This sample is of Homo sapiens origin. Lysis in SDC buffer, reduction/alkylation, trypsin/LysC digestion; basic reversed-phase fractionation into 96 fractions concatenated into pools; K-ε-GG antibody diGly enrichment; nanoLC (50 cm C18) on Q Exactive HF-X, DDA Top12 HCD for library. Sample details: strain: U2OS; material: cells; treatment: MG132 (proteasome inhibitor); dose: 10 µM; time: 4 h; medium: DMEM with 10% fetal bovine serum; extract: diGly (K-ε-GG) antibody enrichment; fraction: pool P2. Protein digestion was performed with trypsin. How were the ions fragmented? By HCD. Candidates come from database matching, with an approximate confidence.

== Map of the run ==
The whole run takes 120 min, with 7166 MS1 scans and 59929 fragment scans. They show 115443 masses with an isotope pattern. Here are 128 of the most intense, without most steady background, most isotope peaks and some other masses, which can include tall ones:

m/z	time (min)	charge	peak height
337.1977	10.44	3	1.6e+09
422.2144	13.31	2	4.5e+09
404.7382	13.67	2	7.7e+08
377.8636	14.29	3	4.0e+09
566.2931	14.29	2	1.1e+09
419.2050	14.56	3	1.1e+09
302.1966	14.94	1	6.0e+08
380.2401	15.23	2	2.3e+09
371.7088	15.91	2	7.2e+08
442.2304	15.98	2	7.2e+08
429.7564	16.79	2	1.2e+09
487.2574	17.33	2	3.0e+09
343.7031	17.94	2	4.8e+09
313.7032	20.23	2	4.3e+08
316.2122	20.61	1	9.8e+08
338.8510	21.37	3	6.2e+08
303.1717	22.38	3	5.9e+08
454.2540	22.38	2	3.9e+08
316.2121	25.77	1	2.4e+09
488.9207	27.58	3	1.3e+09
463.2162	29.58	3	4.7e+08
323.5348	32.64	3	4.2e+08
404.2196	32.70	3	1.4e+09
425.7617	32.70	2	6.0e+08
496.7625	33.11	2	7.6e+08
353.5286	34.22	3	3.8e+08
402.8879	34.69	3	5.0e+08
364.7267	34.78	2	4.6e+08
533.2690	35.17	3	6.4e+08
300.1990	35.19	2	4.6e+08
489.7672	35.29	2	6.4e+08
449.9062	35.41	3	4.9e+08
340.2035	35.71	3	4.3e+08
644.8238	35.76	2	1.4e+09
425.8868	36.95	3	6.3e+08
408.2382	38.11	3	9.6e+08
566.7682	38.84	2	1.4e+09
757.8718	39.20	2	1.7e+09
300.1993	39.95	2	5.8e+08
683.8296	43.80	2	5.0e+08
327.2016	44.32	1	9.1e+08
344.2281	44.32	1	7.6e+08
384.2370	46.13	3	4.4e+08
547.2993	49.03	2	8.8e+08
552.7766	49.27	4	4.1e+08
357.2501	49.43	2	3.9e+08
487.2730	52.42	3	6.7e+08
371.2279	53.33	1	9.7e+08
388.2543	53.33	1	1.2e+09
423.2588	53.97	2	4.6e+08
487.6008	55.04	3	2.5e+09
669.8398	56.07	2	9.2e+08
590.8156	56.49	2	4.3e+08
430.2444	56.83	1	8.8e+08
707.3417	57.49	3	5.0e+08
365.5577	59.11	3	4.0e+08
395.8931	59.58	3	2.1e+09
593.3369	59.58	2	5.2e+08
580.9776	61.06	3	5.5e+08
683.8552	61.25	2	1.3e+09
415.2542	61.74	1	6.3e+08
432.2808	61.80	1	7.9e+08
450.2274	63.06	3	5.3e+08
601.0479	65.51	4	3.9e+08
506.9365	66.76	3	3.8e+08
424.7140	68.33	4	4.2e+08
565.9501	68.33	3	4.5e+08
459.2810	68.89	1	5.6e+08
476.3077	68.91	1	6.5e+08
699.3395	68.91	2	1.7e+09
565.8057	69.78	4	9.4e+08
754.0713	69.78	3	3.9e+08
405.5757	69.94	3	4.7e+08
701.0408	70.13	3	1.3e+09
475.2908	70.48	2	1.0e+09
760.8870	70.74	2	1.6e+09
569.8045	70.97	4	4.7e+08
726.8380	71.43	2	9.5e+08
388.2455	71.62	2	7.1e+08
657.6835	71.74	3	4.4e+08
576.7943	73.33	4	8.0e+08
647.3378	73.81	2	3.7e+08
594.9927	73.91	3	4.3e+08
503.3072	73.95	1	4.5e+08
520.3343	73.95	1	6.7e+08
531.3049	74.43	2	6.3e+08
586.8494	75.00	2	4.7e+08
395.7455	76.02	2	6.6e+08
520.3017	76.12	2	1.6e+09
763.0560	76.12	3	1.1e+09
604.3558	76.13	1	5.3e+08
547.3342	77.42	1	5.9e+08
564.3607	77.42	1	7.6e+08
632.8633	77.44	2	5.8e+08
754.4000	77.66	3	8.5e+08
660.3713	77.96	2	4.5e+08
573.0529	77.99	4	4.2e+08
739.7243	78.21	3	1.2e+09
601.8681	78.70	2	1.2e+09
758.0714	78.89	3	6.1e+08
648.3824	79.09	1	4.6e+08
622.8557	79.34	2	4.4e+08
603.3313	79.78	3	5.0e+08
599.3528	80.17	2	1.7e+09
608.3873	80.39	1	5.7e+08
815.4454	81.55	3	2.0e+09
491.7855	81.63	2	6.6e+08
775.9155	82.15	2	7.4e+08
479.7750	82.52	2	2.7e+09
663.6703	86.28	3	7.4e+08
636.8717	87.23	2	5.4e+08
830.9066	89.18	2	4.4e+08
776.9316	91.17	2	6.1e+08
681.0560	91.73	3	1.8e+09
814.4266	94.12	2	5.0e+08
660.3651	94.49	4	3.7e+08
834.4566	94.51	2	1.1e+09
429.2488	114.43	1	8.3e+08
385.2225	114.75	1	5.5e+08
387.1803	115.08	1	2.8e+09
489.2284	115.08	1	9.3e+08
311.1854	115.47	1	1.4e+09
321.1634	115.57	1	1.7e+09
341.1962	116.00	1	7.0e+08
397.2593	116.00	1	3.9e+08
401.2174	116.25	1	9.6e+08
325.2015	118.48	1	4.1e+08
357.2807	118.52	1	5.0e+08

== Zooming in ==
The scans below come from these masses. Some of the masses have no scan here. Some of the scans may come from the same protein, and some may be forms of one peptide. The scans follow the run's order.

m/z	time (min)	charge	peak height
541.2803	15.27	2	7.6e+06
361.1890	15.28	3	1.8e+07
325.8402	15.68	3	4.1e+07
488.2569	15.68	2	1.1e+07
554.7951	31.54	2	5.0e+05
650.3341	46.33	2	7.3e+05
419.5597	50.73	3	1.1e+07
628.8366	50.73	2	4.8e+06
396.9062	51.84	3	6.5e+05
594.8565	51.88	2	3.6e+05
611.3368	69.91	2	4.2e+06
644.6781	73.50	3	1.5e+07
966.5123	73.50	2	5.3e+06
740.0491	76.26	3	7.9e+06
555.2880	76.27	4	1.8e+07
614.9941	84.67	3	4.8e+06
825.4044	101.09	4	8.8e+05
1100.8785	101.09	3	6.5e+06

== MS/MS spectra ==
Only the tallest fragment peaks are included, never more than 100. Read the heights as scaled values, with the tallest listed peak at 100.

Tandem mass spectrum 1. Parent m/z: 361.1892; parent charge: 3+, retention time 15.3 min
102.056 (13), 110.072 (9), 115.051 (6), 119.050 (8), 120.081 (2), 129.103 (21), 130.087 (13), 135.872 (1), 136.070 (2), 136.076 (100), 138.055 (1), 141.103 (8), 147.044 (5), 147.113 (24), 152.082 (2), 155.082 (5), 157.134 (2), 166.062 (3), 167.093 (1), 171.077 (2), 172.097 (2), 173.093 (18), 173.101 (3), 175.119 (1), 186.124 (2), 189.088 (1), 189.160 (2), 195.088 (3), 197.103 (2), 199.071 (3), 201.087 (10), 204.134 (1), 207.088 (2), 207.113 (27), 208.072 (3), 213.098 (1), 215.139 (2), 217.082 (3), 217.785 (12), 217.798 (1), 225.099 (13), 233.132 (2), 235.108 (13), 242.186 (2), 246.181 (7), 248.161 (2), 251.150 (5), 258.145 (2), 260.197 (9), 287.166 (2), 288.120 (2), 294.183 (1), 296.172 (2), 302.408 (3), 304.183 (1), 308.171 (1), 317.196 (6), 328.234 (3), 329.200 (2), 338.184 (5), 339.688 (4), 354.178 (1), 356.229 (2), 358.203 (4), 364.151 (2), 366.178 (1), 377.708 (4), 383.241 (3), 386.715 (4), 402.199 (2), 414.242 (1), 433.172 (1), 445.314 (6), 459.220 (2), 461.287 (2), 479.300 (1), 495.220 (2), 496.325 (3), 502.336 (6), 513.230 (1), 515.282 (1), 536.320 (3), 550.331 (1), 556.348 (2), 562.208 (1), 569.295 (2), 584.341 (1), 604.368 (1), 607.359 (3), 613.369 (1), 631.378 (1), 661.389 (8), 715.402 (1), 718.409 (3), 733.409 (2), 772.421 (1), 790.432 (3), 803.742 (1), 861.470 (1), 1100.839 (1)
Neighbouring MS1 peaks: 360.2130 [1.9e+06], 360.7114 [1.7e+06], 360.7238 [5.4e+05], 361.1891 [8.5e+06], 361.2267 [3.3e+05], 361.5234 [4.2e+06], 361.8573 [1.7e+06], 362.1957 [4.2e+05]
Identified fragments: [(147.113, "y1"), (260.197, "y2"), (502.336, "y3"), (631.378, "y4"), (718.409, "y5"), (235.108, "b2"), (364.151, "b3"), (129.103, "y1-H2O"), (130.087, "y1-NH3"), (242.186, "y2-H2O"), (613.369, "y4-H2O"), (433.172, "b4-H2O"), (459.220, "b7-H2O(2+)"), (207.113, "a2"), (173.093, "int AE-CO"), (189.088, "int ES-CO"), (199.071, "int ES-H2O"), (201.087, "int AE"), (217.082, "int ES"), (288.120, "int AES"), (328.234, "int K[GG]I-CO"), (356.229, "int K[GG]I"), (102.056, "imm. E"), (136.076, "imm. Y")]
Possible identities:
1) YAESEK[GG]IK | 0.99

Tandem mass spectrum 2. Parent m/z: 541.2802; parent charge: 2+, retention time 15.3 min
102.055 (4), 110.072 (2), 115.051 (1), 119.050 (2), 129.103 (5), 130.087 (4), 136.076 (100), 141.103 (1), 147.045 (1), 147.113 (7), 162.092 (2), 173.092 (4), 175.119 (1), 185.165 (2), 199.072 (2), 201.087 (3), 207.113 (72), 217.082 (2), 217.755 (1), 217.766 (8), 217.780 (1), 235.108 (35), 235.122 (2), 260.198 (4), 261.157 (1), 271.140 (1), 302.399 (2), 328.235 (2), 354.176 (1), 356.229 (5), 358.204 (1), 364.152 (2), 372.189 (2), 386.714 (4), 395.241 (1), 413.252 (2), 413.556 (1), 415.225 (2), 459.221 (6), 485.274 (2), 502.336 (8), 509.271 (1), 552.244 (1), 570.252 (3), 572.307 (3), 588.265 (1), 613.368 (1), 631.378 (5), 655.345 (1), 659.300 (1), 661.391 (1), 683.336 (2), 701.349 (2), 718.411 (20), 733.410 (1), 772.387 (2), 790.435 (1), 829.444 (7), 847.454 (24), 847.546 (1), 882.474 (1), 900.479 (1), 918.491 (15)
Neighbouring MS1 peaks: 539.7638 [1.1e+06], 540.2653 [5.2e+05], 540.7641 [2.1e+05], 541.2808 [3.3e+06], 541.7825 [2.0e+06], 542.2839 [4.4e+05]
The same neutral mass as scan 1, in a different charge state and at about the same time. Recurring here: scan 1's b2, b3, y1, y2, y3, y4 and y5.
Identified fragments: [(147.113, "y1"), (260.198, "y2"), (502.336, "y3"), (631.378, "y4"), (718.411, "y5"), (847.454, "y6"), (918.491, "y7"), (235.108, "b2"), (364.152, "b3"), (129.103, "y1-H2O"), (130.087, "y1-NH3"), (613.368, "y4-H2O"), (829.444, "y6-H2O"), (415.225, "y6-H2O(2+)"), (900.479, "y7-H2O"), (459.221, "b7-H2O(2+)"), (207.113, "a2"), (173.092, "int AE-CO"), (199.072, "int ES-H2O"), (201.087, "int AE"), (217.082, "int ES"), (328.235, "int K[GG]I-CO"), (354.176, "int EK[GG]-H2O"), (356.229, "int K[GG]I"), (372.189, "int EK[GG]"), (485.274, "int EK[GG]I"), (572.307, "int SEK[GG]I"), (588.265, "int ESEK[GG]"), (102.055, "imm. E"), (136.076, "imm. Y")]
Possible identities:
1) YAESEK[GG]IK | 0.99

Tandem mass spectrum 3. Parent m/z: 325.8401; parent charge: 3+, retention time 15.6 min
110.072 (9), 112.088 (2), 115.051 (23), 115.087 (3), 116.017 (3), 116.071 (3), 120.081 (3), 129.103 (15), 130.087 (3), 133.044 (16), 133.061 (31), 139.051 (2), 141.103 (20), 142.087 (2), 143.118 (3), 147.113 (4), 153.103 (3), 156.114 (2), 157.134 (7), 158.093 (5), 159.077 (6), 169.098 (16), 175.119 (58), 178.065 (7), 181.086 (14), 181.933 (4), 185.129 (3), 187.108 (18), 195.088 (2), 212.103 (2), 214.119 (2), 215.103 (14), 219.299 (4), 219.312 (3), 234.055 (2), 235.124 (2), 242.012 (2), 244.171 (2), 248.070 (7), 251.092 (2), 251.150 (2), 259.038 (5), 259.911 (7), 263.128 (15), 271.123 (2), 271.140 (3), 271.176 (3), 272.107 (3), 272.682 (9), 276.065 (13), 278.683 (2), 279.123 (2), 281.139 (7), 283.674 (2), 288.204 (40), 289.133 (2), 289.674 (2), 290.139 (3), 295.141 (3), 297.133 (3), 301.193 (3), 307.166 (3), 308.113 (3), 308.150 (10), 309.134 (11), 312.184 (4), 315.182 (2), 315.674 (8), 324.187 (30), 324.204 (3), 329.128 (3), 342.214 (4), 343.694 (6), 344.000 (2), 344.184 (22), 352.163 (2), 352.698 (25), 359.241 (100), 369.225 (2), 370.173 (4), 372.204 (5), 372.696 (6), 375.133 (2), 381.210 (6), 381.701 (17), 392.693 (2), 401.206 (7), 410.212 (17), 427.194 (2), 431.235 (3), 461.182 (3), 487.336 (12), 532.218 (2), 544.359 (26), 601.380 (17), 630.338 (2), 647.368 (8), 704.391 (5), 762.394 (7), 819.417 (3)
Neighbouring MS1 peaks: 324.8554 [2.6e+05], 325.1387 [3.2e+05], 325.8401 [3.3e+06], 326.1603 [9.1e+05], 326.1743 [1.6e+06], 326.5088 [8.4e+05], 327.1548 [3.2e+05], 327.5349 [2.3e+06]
Identified fragments: [(175.119, "y1"), (288.204, "y2"), (359.241, "y3"), (601.380, "y4"), (301.193, "y4(2+)"), (381.210, "y5(2+)"), (215.103, "b2"), (375.133, "b3"), (401.206, "b6(2+)"), (158.093, "y1-NH3"), (271.176, "y2-NH3"), (342.214, "y3-NH3"), (372.696, "y5-NH3(2+)"), (392.693, "b6-NH3(2+)"), (187.108, "a2"), (112.088, "imm. R-NH3"), (133.044, "imm. C(cam)")]
Possible identities:
1) VDC[Carbamidomethyl]K[GG]ALR | 0.99

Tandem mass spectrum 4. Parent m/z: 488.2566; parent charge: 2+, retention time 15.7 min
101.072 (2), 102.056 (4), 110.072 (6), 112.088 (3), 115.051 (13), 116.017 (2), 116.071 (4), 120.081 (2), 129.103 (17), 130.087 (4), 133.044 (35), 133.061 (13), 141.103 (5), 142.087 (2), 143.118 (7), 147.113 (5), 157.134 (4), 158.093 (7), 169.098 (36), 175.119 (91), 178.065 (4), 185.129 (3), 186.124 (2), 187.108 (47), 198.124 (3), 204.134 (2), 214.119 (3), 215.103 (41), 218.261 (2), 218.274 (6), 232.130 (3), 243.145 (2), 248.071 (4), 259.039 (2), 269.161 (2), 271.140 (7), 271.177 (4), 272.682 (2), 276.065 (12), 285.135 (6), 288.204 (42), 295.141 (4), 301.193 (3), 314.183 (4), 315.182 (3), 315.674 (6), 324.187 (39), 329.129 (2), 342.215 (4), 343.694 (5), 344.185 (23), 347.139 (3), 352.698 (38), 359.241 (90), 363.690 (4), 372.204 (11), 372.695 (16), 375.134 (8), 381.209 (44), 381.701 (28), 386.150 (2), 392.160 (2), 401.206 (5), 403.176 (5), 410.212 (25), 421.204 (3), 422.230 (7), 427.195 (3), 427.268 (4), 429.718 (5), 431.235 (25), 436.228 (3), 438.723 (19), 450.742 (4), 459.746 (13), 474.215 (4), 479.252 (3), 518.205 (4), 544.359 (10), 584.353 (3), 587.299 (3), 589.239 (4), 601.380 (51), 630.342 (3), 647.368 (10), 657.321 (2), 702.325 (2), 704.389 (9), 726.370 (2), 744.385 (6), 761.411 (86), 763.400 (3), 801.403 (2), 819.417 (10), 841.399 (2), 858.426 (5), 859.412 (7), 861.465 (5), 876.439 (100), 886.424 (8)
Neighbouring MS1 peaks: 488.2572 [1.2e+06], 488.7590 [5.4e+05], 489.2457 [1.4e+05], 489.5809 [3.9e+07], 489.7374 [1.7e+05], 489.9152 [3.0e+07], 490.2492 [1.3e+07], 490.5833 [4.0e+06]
The same neutral mass as scan 3, in a different charge state and at about the same time. The peaks in common include scan 3's b3, b6(2+), y1, y2, y3, y4, y4(2+) and y5(2+).
Identified fragments: [(175.119, "y1"), (288.204, "y2"), (359.241, "y3"), (601.380, "y4"), (301.193, "y4(2+)"), (761.411, "y5"), (381.209, "y5(2+)"), (876.439, "y6"), (438.723, "y6(2+)"), (215.103, "b2"), (375.134, "b3"), (401.206, "b6(2+)"), (158.093, "y1-NH3"), (271.177, "y2-NH3"), (342.215, "y3-NH3"), (584.353, "y4-NH3"), (744.385, "y5-NH3"), (372.695, "y5-NH3(2+)"), (858.426, "y6-H2O"), (859.412, "y6-NH3"), (429.718, "y6-H2O(2+)"), (187.108, "a2"), (347.139, "a3"), (479.252, "p-H2O(2+)"), (157.134, "int AL-CO"), (185.129, "int AL"), (248.071, "int DC[Carbamidomethyl]-CO"), (276.065, "int DC[Carbamidomethyl]"), (314.183, "int K[GG]A"), (403.176, "int C[Carbamidomethyl]K[GG]"), (427.268, "int K[GG]AL"), (474.215, "int C[Carbamidomethyl]K[GG]A"), (518.205, "int DC[Carbamidomethyl]K[GG]"), (587.299, "int C[Carbamidomethyl]K[GG]AL"), (589.239, "int DC[Carbamidomethyl]K[GG]A"), (112.088, "imm. R-NH3"), (133.044, "imm. C(cam)")]
Possible identities:
1) VDC[Carbamidomethyl]K[GG]ALR | 0.99

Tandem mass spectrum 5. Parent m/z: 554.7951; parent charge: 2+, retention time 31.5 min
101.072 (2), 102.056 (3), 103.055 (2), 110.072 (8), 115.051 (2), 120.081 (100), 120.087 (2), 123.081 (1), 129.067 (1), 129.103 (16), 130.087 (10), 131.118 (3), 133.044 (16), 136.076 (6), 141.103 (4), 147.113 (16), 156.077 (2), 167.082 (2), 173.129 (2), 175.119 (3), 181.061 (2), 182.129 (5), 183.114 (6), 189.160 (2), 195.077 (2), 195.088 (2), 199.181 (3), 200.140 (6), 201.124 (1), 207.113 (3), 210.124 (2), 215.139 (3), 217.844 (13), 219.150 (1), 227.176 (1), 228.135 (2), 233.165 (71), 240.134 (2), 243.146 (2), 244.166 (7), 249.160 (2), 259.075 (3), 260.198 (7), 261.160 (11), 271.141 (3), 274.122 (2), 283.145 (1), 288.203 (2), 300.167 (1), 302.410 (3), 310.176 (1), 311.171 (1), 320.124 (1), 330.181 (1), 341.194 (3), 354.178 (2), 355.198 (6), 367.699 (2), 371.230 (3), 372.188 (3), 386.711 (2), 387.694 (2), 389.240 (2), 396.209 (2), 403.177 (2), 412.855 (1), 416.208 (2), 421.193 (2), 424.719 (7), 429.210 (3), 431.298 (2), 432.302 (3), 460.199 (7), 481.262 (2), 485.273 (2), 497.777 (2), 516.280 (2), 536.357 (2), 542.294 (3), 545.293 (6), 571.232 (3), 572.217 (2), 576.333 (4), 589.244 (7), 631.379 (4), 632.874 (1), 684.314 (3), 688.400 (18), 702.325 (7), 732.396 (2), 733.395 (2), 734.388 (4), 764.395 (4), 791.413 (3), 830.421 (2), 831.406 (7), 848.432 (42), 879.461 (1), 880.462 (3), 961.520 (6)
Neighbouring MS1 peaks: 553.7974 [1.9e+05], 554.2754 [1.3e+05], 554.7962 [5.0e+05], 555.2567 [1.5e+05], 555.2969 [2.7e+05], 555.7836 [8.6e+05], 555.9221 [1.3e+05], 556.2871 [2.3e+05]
Identified fragments: [(147.113, "y1"), (260.198, "y2"), (389.240, "y3"), (631.379, "y4"), (688.400, "y5"), (848.432, "y6"), (424.719, "y6(2+)"), (961.520, "y7"), (481.262, "y7(2+)"), (261.160, "b2"), (421.193, "b3"), (129.103, "y1-H2O"), (130.087, "y1-NH3"), (371.230, "y3-H2O"), (830.421, "y6-H2O"), (831.406, "y6-NH3"), (416.208, "y6-NH3(2+)"), (403.177, "b3-H2O"), (460.199, "b4-H2O"), (233.165, "a2"), (274.122, "int LC[Carbamidomethyl]"), (300.167, "int GK[GG]"), (354.178, "int K[GG]E-H2O"), (372.188, "int K[GG]E"), (429.210, "int GK[GG]E"), (485.273, "int K[GG]EI"), (542.294, "int GK[GG]EI"), (589.244, "int C[Carbamidomethyl]GK[GG]E"), (102.056, "imm. E"), (120.081, "imm. F"), (133.044, "imm. C(cam)")]
Possible identities:
1) FLC[Carbamidomethyl]GK[GG]EIK | 0.99

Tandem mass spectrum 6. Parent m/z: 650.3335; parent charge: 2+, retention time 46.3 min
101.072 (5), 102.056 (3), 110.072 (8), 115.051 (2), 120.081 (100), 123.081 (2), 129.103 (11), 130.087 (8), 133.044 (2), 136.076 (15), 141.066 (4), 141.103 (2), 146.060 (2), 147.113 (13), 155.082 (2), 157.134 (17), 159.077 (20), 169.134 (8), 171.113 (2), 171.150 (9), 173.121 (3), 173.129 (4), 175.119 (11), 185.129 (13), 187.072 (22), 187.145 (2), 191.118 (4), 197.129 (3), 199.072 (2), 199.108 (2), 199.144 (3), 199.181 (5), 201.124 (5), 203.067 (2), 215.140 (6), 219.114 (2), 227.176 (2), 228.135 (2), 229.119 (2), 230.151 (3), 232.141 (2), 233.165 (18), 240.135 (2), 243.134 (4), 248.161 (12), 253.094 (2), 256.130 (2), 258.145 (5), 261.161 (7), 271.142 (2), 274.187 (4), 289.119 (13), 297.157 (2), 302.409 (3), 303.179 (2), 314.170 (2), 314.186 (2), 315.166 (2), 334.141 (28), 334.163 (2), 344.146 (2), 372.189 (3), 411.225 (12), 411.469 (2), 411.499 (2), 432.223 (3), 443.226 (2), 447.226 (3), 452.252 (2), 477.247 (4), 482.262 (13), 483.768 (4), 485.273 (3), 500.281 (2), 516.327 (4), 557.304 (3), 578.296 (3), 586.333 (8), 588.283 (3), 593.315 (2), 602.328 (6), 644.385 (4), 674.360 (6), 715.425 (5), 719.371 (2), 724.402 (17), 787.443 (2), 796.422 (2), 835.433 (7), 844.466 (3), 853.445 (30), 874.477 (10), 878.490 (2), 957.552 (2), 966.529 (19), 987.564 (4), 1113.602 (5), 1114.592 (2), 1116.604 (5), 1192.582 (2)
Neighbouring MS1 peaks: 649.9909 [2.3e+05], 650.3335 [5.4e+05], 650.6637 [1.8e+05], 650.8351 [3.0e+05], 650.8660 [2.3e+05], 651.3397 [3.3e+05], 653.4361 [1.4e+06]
Identified fragments: [(147.113, "y1"), (248.161, "y2"), (411.225, "y3"), (482.262, "y4"), (724.402, "y5"), (853.445, "y6"), (966.529, "y7"), (483.768, "y7(2+)"), (1113.602, "y8"), (557.304, "y8(2+)"), (187.072, "b2"), (334.141, "b3"), (447.226, "b4"), (129.103, "y1-H2O"), (130.087, "y1-NH3"), (230.151, "y2-H2O"), (835.433, "y6-H2O"), (159.077, "a2"), (191.118, "int AF-CO"), (215.140, "int LE-CO"), (219.114, "int AF"), (233.165, "int FL-CO"), (243.134, "int LE"), (261.161, "int FL"), (314.186, "int K[GG]A"), (372.189, "int EK[GG]"), (443.226, "int EK[GG]A"), (477.247, "int K[GG]AY"), (485.273, "int LEK[GG]"), (578.296, "int K[GG]AYT"), (102.056, "imm. E"), (120.081, "imm. F"), (136.076, "imm. Y")]
Possible identities:
1) DAFLEK[GG]AYTK | 0.99

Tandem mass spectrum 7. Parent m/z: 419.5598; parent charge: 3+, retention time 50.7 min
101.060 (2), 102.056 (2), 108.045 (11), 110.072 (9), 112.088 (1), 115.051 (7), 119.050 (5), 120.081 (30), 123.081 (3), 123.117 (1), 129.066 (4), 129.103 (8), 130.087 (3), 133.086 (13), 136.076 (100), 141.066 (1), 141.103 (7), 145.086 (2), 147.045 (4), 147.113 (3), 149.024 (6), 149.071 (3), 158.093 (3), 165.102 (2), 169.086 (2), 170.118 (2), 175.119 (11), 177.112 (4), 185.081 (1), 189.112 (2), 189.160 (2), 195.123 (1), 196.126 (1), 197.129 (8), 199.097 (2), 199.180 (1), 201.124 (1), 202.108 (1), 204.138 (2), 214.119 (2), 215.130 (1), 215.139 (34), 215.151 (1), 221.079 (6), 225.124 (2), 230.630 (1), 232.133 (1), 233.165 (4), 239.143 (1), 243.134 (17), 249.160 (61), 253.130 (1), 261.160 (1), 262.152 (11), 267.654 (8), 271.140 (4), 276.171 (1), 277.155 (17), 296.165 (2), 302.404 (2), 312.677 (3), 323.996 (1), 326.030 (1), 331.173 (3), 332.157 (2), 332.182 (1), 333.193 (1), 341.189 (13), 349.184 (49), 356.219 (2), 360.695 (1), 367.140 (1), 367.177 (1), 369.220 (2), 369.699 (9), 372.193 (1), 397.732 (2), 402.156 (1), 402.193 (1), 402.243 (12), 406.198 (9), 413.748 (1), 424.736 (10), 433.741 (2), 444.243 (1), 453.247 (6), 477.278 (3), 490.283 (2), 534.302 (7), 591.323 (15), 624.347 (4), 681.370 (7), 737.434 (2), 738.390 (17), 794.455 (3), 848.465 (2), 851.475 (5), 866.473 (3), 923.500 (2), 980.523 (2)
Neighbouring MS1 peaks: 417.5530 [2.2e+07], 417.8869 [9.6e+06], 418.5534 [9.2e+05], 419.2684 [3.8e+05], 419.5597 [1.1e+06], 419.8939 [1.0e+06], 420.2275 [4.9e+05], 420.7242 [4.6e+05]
Identified fragments: [(175.119, "y1"), (262.152, "y2"), (349.184, "y3"), (591.323, "y4"), (296.165, "y4(2+)"), (738.390, "y5"), (369.699, "y5(2+)"), (851.475, "y6"), (980.523, "y7"), (277.155, "b2"), (406.198, "b3"), (158.093, "y1-NH3"), (331.173, "y3-H2O"), (332.157, "y3-NH3"), (360.695, "y5-H2O(2+)"), (249.160, "a2"), (215.139, "int IE-CO"), (225.124, "int IE-H2O"), (233.165, "int IF-CO"), (243.134, "int IE"), (261.160, "int IF"), (356.219, "int IEI"), (102.056, "imm. E"), (112.088, "imm. R-NH3"), (120.081, "imm. F"), (136.076, "imm. Y")]
Possible identities:
1) YIEIFK[GG]SSR | 0.99

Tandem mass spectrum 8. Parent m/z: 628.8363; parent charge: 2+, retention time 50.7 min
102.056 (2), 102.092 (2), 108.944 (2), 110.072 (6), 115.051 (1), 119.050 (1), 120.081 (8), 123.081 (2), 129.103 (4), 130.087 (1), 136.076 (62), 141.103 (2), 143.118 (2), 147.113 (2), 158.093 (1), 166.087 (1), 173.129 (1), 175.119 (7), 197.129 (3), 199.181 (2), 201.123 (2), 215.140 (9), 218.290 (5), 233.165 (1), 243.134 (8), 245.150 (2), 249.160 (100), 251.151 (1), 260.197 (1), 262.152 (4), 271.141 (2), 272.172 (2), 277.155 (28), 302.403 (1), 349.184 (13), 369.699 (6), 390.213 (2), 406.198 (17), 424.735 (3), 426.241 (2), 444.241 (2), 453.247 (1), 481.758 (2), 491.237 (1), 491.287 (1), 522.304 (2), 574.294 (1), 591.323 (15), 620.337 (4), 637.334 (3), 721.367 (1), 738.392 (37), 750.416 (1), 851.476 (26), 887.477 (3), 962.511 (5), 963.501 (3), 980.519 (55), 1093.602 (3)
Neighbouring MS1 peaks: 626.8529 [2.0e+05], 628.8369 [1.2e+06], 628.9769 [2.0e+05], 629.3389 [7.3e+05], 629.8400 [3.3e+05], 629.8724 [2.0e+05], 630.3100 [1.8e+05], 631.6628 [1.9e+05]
Same neutral mass as scan 7, in a different charge state and at about the same time. Recurring here: scan 7's y1, y2, y3, y4, y5, y5(2+), y6 and y7.
Identified fragments: [(175.119, "y1"), (262.152, "y2"), (349.184, "y3"), (591.323, "y4"), (738.392, "y5"), (369.699, "y5(2+)"), (851.476, "y6"), (426.241, "y6(2+)"), (980.519, "y7"), (1093.602, "y8"), (277.155, "b2"), (406.198, "b3"), (158.093, "y1-NH3"), (574.294, "y4-NH3"), (721.367, "y5-NH3"), (962.511, "y7-H2O"), (481.758, "y7-H2O(2+)"), (249.160, "a2"), (215.140, "int IE-CO"), (243.134, "int IE"), (390.213, "int FK[GG]"), (102.056, "imm. E"), (120.081, "imm. F"), (136.076, "imm. Y")]
Possible identities:
1) YIEIFK[GG]SSR | 0.99

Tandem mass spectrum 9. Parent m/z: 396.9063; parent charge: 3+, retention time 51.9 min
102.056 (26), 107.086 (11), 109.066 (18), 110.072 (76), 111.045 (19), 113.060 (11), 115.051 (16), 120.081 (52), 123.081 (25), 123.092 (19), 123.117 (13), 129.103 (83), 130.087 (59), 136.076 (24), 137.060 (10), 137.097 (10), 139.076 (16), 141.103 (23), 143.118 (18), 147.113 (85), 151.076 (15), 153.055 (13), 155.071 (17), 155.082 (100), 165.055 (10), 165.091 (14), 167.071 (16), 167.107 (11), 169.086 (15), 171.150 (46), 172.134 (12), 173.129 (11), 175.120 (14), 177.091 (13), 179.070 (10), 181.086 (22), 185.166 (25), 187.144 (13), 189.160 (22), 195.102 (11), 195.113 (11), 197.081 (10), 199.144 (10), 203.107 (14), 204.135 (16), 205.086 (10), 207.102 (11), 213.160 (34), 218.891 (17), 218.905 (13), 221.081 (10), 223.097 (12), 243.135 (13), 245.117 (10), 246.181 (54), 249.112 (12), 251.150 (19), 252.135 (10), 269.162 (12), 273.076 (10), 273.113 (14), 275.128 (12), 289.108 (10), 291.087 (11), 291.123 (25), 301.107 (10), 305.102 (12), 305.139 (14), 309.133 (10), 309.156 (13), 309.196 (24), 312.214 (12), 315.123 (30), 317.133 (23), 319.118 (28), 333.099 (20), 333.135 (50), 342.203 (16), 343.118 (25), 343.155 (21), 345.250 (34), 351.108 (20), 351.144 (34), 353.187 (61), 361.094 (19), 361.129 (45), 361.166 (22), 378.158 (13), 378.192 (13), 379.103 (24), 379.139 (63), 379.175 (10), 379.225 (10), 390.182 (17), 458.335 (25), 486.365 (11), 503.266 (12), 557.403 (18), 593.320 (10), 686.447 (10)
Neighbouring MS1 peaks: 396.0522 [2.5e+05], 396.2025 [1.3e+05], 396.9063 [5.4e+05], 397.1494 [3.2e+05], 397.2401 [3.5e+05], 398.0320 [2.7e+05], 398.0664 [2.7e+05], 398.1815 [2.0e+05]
Identified fragments: [(147.113, "y1"), (246.181, "y2"), (345.250, "y3"), (173.129, "y3(2+)"), (458.335, "y4"), (557.403, "y5"), (686.447, "y6"), (390.182, "b2"), (503.266, "b3"), (252.135, "b3(2+)"), (129.103, "y1-H2O"), (130.087, "y1-NH3"), (102.056, "imm. E")]
Possible identities:
1) K[GG]M[Oxidation]LEVLVVK | 0.99

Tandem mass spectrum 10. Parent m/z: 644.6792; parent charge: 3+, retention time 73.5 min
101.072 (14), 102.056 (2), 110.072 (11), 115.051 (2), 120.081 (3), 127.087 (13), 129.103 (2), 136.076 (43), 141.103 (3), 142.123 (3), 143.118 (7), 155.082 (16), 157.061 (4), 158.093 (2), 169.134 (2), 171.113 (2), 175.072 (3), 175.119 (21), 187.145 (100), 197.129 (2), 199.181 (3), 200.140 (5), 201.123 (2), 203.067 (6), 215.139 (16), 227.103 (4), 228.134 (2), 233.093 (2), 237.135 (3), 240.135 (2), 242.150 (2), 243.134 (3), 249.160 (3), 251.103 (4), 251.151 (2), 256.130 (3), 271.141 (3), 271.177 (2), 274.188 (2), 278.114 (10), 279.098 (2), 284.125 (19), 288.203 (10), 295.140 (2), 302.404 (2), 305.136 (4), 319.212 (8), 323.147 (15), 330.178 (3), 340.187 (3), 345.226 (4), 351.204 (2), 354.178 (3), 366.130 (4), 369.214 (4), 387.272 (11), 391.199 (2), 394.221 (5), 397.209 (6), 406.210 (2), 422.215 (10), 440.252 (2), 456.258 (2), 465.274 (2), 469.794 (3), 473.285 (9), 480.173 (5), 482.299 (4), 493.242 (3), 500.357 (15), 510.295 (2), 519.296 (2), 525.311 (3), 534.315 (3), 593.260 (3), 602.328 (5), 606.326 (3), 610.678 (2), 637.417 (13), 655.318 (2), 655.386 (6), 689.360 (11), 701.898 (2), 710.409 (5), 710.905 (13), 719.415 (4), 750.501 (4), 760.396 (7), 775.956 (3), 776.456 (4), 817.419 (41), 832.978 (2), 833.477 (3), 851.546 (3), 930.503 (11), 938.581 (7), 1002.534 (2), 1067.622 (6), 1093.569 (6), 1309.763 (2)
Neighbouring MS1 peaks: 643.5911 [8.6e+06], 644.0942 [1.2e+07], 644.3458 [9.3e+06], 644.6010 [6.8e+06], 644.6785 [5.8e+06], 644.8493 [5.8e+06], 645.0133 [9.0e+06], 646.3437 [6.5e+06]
Identified fragments: [(175.119, "y1"), (274.188, "y2"), (345.226, "y3"), (473.285, "y4"), (602.328, "y5"), (689.360, "y6"), (760.396, "y7"), (817.419, "y8"), (930.503, "y9"), (1093.569, "y10"), (155.082, "b2"), (284.125, "b3"), (397.209, "b4"), (510.295, "b5"), (1002.534, "b8"), (158.093, "y1-NH3"), (456.258, "y4-NH3"), (127.087, "a2"), (256.130, "a3"), (369.214, "a4"), (482.299, "a5"), (242.150, "int IGA"), (340.187, "int PEL"), (493.242, "int SK[GG]Y"), (519.296, "int K[GG]YI"), (606.326, "int LSK[GG]Y"), (101.072, "imm. Q"), (102.056, "imm. E"), (136.076, "imm. Y")]
Possible identities:
1) GPELLSK[GG]YIGASEQAVR | 0.99

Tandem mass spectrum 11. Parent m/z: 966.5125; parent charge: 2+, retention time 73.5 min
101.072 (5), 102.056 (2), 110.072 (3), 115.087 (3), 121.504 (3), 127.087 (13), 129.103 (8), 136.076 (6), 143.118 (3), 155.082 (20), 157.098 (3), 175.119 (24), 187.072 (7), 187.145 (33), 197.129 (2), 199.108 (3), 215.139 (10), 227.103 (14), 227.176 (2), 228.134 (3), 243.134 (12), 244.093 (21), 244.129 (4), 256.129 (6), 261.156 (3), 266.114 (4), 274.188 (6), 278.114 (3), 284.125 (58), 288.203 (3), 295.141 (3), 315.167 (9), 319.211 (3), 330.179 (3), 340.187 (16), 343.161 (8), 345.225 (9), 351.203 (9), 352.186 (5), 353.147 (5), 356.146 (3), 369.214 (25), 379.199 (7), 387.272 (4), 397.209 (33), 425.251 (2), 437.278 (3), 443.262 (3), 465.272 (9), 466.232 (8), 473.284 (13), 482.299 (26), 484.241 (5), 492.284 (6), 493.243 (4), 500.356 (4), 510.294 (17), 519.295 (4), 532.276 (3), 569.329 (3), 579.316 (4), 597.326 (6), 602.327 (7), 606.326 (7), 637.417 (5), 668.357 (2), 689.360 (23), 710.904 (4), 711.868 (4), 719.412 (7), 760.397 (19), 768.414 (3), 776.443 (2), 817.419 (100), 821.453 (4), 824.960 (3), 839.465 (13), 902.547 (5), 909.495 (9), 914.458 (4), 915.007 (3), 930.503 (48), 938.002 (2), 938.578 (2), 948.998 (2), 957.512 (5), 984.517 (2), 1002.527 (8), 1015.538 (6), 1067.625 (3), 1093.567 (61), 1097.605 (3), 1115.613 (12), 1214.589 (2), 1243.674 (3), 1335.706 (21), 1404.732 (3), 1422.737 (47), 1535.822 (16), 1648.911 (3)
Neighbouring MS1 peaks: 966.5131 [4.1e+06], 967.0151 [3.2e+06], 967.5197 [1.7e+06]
The same neutral mass as scan 10, in a different charge state and at about the same time. Recurring here: scan 10's y3, y4, y5, y6, y7, y8, y9 and y10.
Identified fragments: [(175.119, "y1"), (274.188, "y2"), (345.225, "y3"), (473.284, "y4"), (602.327, "y5"), (689.360, "y6"), (760.397, "y7"), (817.419, "y8"), (930.503, "y9"), (1093.567, "y10"), (1335.706, "y11"), (668.357, "y11(2+)"), (1422.737, "y12"), (711.868, "y12(2+)"), (1535.822, "y13"), (768.414, "y13(2+)"), (1648.911, "y14"), (824.960, "y14(2+)"), (938.002, "y16(2+)"), (155.082, "b2"), (284.125, "b3"), (397.209, "b4"), (510.294, "b5"), (597.326, "b6"), (839.465, "b7"), (1002.527, "b8"), (1115.613, "b9"), (1243.674, "b11"), (1404.732, "y12-H2O"), (266.114, "b3-H2O"), (379.199, "b4-H2O"), (492.284, "b5-H2O"), (579.316, "b6-H2O"), (821.453, "b7-H2O"), (984.517, "b8-H2O"), (1097.605, "b9-H2O"), (127.087, "a2"), (256.129, "a3"), (369.214, "a4"), (482.299, "a5"), (569.329, "a6"), (957.512, "p-H2O(2+)"), (199.108, "int PE-CO"), (215.139, "int EL-CO"), (227.103, "int PE"), (227.176, "int LL"), (243.134, "int EL"), (330.179, "int SK[GG]"), (340.187, "int PEL"), (425.251, "int LSK[GG]-H2O"), (443.262, "int LSK[GG]"), (493.243, "int SK[GG]Y"), (519.295, "int K[GG]YI"), (606.326, "int LSK[GG]Y"), (101.072, "imm. Q"), (102.056, "imm. E"), (136.076, "imm. Y")]
Possible identities:
1) GPELLSK[GG]YIGASEQAVR | 0.99

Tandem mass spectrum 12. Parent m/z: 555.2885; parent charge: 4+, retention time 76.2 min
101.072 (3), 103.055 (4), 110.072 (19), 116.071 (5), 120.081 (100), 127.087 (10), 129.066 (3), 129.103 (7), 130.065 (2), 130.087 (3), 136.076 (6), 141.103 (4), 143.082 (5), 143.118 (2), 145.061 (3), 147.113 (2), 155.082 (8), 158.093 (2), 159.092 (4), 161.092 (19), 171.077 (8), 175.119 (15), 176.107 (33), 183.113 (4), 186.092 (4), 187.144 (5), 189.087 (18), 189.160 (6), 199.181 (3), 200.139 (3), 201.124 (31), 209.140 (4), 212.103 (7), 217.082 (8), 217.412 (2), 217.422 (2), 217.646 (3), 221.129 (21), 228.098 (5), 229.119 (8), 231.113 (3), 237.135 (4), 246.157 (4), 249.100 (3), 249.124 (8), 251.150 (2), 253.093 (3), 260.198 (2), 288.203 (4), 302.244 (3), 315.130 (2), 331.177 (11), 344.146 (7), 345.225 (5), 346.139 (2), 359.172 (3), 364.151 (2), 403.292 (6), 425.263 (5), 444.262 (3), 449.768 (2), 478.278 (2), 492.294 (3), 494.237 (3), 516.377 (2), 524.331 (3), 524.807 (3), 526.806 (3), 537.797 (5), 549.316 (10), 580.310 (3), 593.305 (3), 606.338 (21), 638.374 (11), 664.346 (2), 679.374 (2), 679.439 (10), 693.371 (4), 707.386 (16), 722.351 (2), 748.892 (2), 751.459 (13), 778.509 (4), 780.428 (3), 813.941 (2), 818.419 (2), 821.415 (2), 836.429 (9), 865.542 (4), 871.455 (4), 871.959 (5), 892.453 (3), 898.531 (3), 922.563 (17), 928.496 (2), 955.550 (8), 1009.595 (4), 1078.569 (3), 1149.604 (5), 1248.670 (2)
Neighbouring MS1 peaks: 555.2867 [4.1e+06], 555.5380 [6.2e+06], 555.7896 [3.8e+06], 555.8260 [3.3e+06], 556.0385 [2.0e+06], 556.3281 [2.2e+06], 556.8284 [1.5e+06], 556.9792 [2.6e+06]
Identified fragments: [(175.119, "y1"), (246.157, "y2"), (345.225, "y3"), (492.294, "y4"), (549.316, "y5"), (606.338, "y6"), (707.386, "y7"), (836.429, "y8"), (1078.569, "y9"), (1149.604, "y10"), (1248.670, "y11"), (693.371, "y12(2+)"), (813.941, "y14(2+)"), (871.455, "y15(2+)"), (249.124, "b2"), (364.151, "b3"), (158.093, "y1-NH3"), (818.419, "y8-H2O"), (748.892, "y13-NH3(2+)"), (231.113, "b2-H2O"), (346.139, "b3-H2O"), (221.129, "a2"), (344.146, "int DLD"), (478.278, "int LQHV"), (494.237, "int DLQH"), (101.072, "imm. Q"), (110.072, "imm. H"), (120.081, "imm. F"), (871.959, "y15(2+) iso1")]
Possible identities:
1) FTDLDLQHVAK[GG]ETGGFVAR | 0.99

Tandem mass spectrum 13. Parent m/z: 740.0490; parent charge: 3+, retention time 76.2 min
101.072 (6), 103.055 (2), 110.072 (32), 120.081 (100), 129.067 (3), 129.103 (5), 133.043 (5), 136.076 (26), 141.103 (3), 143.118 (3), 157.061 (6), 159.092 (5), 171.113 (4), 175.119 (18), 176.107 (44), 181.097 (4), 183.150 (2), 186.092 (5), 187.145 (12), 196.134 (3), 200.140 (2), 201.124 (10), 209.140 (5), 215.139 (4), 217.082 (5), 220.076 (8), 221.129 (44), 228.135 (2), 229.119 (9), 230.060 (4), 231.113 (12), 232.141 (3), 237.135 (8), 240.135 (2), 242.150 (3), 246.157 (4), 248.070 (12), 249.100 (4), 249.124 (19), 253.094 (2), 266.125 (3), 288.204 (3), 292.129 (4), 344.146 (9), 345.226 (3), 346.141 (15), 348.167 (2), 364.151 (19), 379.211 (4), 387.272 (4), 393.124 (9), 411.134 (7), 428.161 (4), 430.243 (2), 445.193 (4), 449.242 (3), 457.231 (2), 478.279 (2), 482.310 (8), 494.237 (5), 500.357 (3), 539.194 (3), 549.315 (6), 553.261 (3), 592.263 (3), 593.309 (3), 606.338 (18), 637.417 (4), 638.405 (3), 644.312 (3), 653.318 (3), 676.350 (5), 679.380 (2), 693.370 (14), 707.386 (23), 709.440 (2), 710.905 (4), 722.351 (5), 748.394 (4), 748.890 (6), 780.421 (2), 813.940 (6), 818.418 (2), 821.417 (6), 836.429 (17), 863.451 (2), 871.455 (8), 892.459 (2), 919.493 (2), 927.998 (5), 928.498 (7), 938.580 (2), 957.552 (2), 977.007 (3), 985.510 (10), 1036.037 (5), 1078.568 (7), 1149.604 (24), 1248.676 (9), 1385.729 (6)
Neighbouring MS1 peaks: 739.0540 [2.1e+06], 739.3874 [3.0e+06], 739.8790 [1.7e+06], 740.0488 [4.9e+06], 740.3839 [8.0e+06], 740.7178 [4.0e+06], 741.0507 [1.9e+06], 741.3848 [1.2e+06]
Same neutral mass as scan 12, in a different charge state and at about the same time. Shared peaks include scan 12's y7, y8, y9, y10, y11, y12(2+), y14(2+) and y15(2+).
Identified fragments: [(175.119, "y1"), (246.157, "y2"), (345.226, "y3"), (549.315, "y5"), (606.338, "y6"), (707.386, "y7"), (836.429, "y8"), (1078.568, "y9"), (1149.604, "y10"), (1248.676, "y11"), (1385.729, "y12"), (693.370, "y12(2+)"), (813.940, "y14(2+)"), (871.455, "y15(2+)"), (927.998, "y16(2+)"), (985.510, "y17(2+)"), (1036.037, "y18(2+)"), (249.124, "b2"), (364.151, "b3"), (592.263, "b5"), (818.418, "y8-H2O"), (748.394, "y13-H2O(2+)"), (748.890, "y13-NH3(2+)"), (919.493, "y16-NH3(2+)"), (231.113, "b2-H2O"), (346.141, "b3-H2O"), (221.129, "a2"), (143.118, "int VA-CO"), (171.113, "int VA"), (201.124, "int DL-CO"), (209.140, "int HV-CO"), (217.082, "int TD"), (229.119, "int DL"), (237.135, "int HV"), (242.150, "int LQ"), (266.125, "int QH"), (344.146, "int DLD"), (379.211, "int LQH"), (445.193, "int TDLD"), (457.231, "int DLDL"), (478.279, "int LQHV"), (494.237, "int DLQH"), (101.072, "imm. Q"), (110.072, "imm. H"), (120.081, "imm. F"), (928.498, "y16(2+) iso1")]
Possible identities:
1) FTDLDLQHVAK[GG]ETGGFVAR | 0.99

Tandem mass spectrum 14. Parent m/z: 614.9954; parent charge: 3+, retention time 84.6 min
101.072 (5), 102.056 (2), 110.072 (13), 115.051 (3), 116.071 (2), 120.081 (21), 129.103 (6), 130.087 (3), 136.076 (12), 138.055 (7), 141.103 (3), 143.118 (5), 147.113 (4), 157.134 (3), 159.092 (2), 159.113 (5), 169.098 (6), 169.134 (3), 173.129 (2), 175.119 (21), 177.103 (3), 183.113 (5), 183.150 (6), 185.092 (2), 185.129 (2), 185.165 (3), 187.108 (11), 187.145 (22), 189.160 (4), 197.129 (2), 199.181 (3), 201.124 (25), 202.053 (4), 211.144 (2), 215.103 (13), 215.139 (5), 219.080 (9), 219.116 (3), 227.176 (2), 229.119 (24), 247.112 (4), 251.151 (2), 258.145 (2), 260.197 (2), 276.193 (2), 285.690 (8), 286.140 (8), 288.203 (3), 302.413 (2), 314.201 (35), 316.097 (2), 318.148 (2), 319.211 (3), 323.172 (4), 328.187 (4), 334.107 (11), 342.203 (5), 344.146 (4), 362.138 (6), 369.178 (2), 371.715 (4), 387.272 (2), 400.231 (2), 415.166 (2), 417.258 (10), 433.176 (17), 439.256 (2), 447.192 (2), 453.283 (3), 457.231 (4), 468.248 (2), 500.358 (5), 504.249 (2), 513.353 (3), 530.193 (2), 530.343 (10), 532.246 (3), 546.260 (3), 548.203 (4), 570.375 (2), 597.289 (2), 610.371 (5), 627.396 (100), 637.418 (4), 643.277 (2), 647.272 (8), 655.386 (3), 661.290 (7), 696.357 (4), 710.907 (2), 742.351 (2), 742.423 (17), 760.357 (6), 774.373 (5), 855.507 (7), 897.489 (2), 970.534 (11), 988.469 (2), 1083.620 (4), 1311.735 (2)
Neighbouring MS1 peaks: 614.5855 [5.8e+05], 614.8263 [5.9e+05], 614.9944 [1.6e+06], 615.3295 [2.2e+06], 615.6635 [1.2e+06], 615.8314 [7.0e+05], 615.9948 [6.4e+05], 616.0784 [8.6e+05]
Identified fragments: [(175.119, "y1"), (417.258, "y2"), (530.343, "y3"), (627.396, "y4"), (314.201, "y4(2+)"), (742.423, "y5"), (371.715, "y5(2+)"), (855.507, "y6"), (970.534, "y7"), (1083.620, "y8"), (1311.735, "y10"), (215.103, "b2"), (286.140, "b3"), (433.176, "b4"), (532.246, "b5"), (647.272, "b6"), (760.357, "b7"), (988.469, "b9"), (400.231, "y2-NH3"), (610.371, "y4-NH3"), (369.178, "b4-CH4SO"), (415.166, "b4-H2O"), (468.248, "b5-CH4SO"), (696.357, "b7-CH4SO"), (742.351, "b7-H2O"), (187.108, "a2"), (258.145, "a3"), (504.249, "a5"), (183.150, "int PL-CO"), (199.181, "int LL-CO"), (201.124, "int DL-CO"), (211.144, "int PL"), (219.080, "int AM[Oxidation]"), (219.116, "int M[Oxidation]V-CO"), (227.176, "int LL"), (229.119, "int DL"), (247.112, "int M[Oxidation]V"), (318.148, "int AM[Oxidation]V"), (328.187, "int VDL"), (334.107, "int DAM[Oxidation]"), (342.203, "int DLL"), (344.146, "int DLD"), (362.138, "int M[Oxidation]VD"), (439.256, "int LDPL"), (453.283, "int PLK[GG]"), (457.231, "int DLLD")]
Possible identities:
1) VDAM[Oxidation]VDLLDLDPLK[GG]R | 0.99

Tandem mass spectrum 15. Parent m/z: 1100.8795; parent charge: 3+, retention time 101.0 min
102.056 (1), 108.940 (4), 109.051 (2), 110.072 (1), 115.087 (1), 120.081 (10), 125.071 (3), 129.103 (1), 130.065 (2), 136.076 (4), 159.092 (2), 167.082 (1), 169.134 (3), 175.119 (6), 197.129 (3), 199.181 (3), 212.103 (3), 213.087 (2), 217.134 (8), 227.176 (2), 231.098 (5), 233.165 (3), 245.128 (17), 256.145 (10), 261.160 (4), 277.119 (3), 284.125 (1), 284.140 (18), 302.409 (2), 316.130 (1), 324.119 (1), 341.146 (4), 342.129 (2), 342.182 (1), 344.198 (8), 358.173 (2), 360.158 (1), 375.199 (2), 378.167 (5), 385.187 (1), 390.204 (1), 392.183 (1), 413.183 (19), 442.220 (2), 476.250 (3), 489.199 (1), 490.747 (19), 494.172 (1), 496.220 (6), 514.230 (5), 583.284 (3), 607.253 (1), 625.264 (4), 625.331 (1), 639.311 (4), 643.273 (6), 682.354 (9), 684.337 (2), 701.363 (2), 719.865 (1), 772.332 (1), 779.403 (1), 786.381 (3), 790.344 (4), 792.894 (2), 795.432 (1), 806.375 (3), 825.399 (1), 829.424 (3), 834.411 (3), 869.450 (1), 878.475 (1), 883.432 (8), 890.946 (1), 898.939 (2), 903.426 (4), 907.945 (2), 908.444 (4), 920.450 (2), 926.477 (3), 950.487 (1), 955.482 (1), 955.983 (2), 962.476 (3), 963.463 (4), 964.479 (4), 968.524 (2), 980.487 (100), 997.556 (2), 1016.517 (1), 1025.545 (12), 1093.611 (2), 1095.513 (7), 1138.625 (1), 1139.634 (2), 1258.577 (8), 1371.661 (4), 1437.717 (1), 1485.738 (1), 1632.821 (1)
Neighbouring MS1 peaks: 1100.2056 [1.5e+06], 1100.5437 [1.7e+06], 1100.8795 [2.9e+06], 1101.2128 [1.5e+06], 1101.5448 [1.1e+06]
Identified fragments: [(175.119, "y1"), (375.199, "y3"), (476.250, "y4"), (639.311, "y5"), (786.381, "y6"), (883.432, "y7"), (442.220, "y7(2+)"), (980.487, "y8"), (490.747, "y8(2+)"), (1095.513, "y9"), (1258.577, "y10"), (1371.661, "y11"), (245.128, "b2"), (344.198, "b3"), (684.337, "b6"), (926.477, "b7"), (1025.545, "b8"), (1437.717, "b11"), (834.411, "b13(2+)"), (907.945, "b14(2+)"), (964.479, "b15(2+)"), (358.173, "y3-NH3"), (962.476, "y8-H2O"), (963.463, "y8-NH3"), (825.399, "b13-H2O(2+)"), (898.939, "b14-H2O(2+)"), (955.482, "b15-H2O(2+)"), (217.134, "a2"), (997.556, "a8"), (169.134, "int PV-CO"), (197.129, "int PV"), (199.181, "int LI-CO"), (212.103, "int PN"), (213.087, "int DP"), (227.176, "int LI"), (231.098, "int ET"), (233.165, "int FL-CO"), (256.145, "int PW-CO"), (261.160, "int FL"), (277.119, "int EF"), (284.140, "int PW"), (316.130, "int WE"), (341.146, "int PNE"), (342.182, "int PPF"), (360.158, "int TEF-H2O"), (378.167, "int TEF"), (390.204, "int EFL"), (392.183, "int IYD"), (413.183, "int PWE"), (514.230, "int PWET"), (583.284, "int PNEK[GG]"), (643.273, "int PWETE"), (682.354, "int PNEK[GG]V"), (779.403, "int PVPNEK[GG]"), (790.344, "int PWETEF"), (102.056, "imm. E"), (120.081, "imm. F"), (136.076, "imm. Y"), (159.092, "imm. W"), (908.444, "b14(2+) iso1"), (955.983, "b15-H2O(2+) iso1")]
Possible identities:
1) FPVPNEK[GG]VPWETEFLIYDPPFYTAER as its M+2 isotope | 0.99

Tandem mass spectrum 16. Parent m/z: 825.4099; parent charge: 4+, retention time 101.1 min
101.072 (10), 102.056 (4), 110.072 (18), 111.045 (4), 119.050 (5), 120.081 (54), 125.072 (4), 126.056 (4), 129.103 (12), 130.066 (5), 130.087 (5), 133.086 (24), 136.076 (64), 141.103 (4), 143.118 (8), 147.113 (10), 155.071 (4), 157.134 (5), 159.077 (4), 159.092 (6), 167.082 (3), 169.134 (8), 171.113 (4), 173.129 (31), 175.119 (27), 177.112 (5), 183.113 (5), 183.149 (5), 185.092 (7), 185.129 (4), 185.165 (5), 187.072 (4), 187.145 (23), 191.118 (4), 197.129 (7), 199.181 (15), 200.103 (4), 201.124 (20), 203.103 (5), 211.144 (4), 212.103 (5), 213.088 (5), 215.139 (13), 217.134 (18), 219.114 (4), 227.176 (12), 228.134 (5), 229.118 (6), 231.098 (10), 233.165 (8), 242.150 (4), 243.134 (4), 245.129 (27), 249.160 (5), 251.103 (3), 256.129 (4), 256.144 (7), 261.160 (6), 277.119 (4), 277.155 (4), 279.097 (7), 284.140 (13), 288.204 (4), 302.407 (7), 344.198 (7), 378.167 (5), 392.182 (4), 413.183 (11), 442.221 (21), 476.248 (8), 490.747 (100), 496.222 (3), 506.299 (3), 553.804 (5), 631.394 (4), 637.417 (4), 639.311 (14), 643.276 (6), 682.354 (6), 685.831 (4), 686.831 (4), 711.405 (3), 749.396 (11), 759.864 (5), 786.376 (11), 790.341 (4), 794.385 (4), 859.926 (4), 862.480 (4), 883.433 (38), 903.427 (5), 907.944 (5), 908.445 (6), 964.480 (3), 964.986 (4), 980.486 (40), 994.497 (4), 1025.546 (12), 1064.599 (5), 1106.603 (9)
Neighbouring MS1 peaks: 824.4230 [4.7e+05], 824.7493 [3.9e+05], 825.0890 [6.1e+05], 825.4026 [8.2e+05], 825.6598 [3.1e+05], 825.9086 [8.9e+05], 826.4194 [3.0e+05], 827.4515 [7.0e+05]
Identified fragments: [(175.119, "y1"), (476.248, "y4"), (639.311, "y5"), (786.376, "y6"), (883.433, "y7"), (442.221, "y7(2+)"), (980.486, "y8"), (490.747, "y8(2+)"), (245.129, "b2"), (344.198, "b3"), (1025.546, "b8"), (907.944, "b14(2+)"), (964.480, "b15(2+)"), (217.134, "a2"), (169.134, "int PV-CO"), (185.092, "int DP-CO"), (197.129, "int PV"), (199.181, "int LI-CO"), (203.103, "int ET-CO"), (212.103, "int PN"), (213.088, "int DP"), (227.176, "int LI"), (231.098, "int ET"), (233.165, "int FL-CO"), (249.160, "int IY-CO"), (251.103, "int YD-CO"), (256.144, "int PW-CO"), (261.160, "int FL"), (277.119, "int EF"), (277.155, "int IY"), (279.097, "int YD"), (284.140, "int PW"), (378.167, "int TEF"), (392.182, "int IYD"), (413.183, "int PWE"), (643.276, "int PWETE"), (682.354, "int PNEK[GG]V"), (790.341, "int PWETEF"), (102.056, "imm. E"), (120.081, "imm. F"), (136.076, "imm. Y"), (159.092, "imm. W"), (908.445, "b14(2+) iso1"), (964.986, "b15(2+) iso1")]
Possible identities:
1) FPVPNEK[GG]VPWETEFLIYDPPFYTAER | 0.90

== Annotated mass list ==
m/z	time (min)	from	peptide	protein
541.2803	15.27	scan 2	YAESEK[GG]IK	TMEM63B
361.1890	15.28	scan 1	YAESEK[GG]IK	TMEM63B
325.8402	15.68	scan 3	VDC[Carbamidomethyl]K[GG]ALR	PEX1
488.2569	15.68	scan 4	VDC[Carbamidomethyl]K[GG]ALR	PEX1
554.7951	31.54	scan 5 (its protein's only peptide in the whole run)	FLC[Carbamidomethyl]GK[GG]EIK	PHF19 (rests on one peptide)
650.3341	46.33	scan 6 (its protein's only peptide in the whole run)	DAFLEK[GG]AYTK	PLCB1 (rests on one peptide)
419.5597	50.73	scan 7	YIEIFK[GG]SSR	HNRNPH1 (or a close relative)
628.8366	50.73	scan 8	YIEIFK[GG]SSR	HNRNPH1 (or a close relative)
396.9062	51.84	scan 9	K[GG]M[Oxidation]LEVLVVK	TRPM2
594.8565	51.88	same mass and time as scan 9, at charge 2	K[GG]M[Oxidation]LEVLVVK	TRPM2
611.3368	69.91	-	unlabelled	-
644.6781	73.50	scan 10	GPELLSK[GG]YIGASEQAVR	PEX1
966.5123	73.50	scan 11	GPELLSK[GG]YIGASEQAVR	PEX1
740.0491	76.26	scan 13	FTDLDLQHVAK[GG]ETGGFVAR	PEX1
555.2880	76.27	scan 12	FTDLDLQHVAK[GG]ETGGFVAR	PEX1
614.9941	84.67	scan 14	VDAM[Oxidation]VDLLDLDPLK[GG]R	TRPM2
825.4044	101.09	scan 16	FPVPNEK[GG]VPWETEFLIYDPPFYTAER	TRPM2
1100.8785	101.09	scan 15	FPVPNEK[GG]VPWETEFLIYDPPFYTAER as its M+2 isotope	TRPM2

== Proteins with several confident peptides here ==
- Scans 3, 4, 10, 11, 12 and 13: 3 peptides of Peroxisomal ATPase PEX1 (PEX1, O43933). These scans cover residues 627-633, 764-782 and 907-923 of its 1283 residues.
- Scans 9, 14, 15 and 16: 3 peptides of Transient receptor potential cation channel subfamily M member 2 (TRPM2, O94759). These scans cover residues 1155-1169, 1255-1280 and 1370-1378 of its 1503 residues.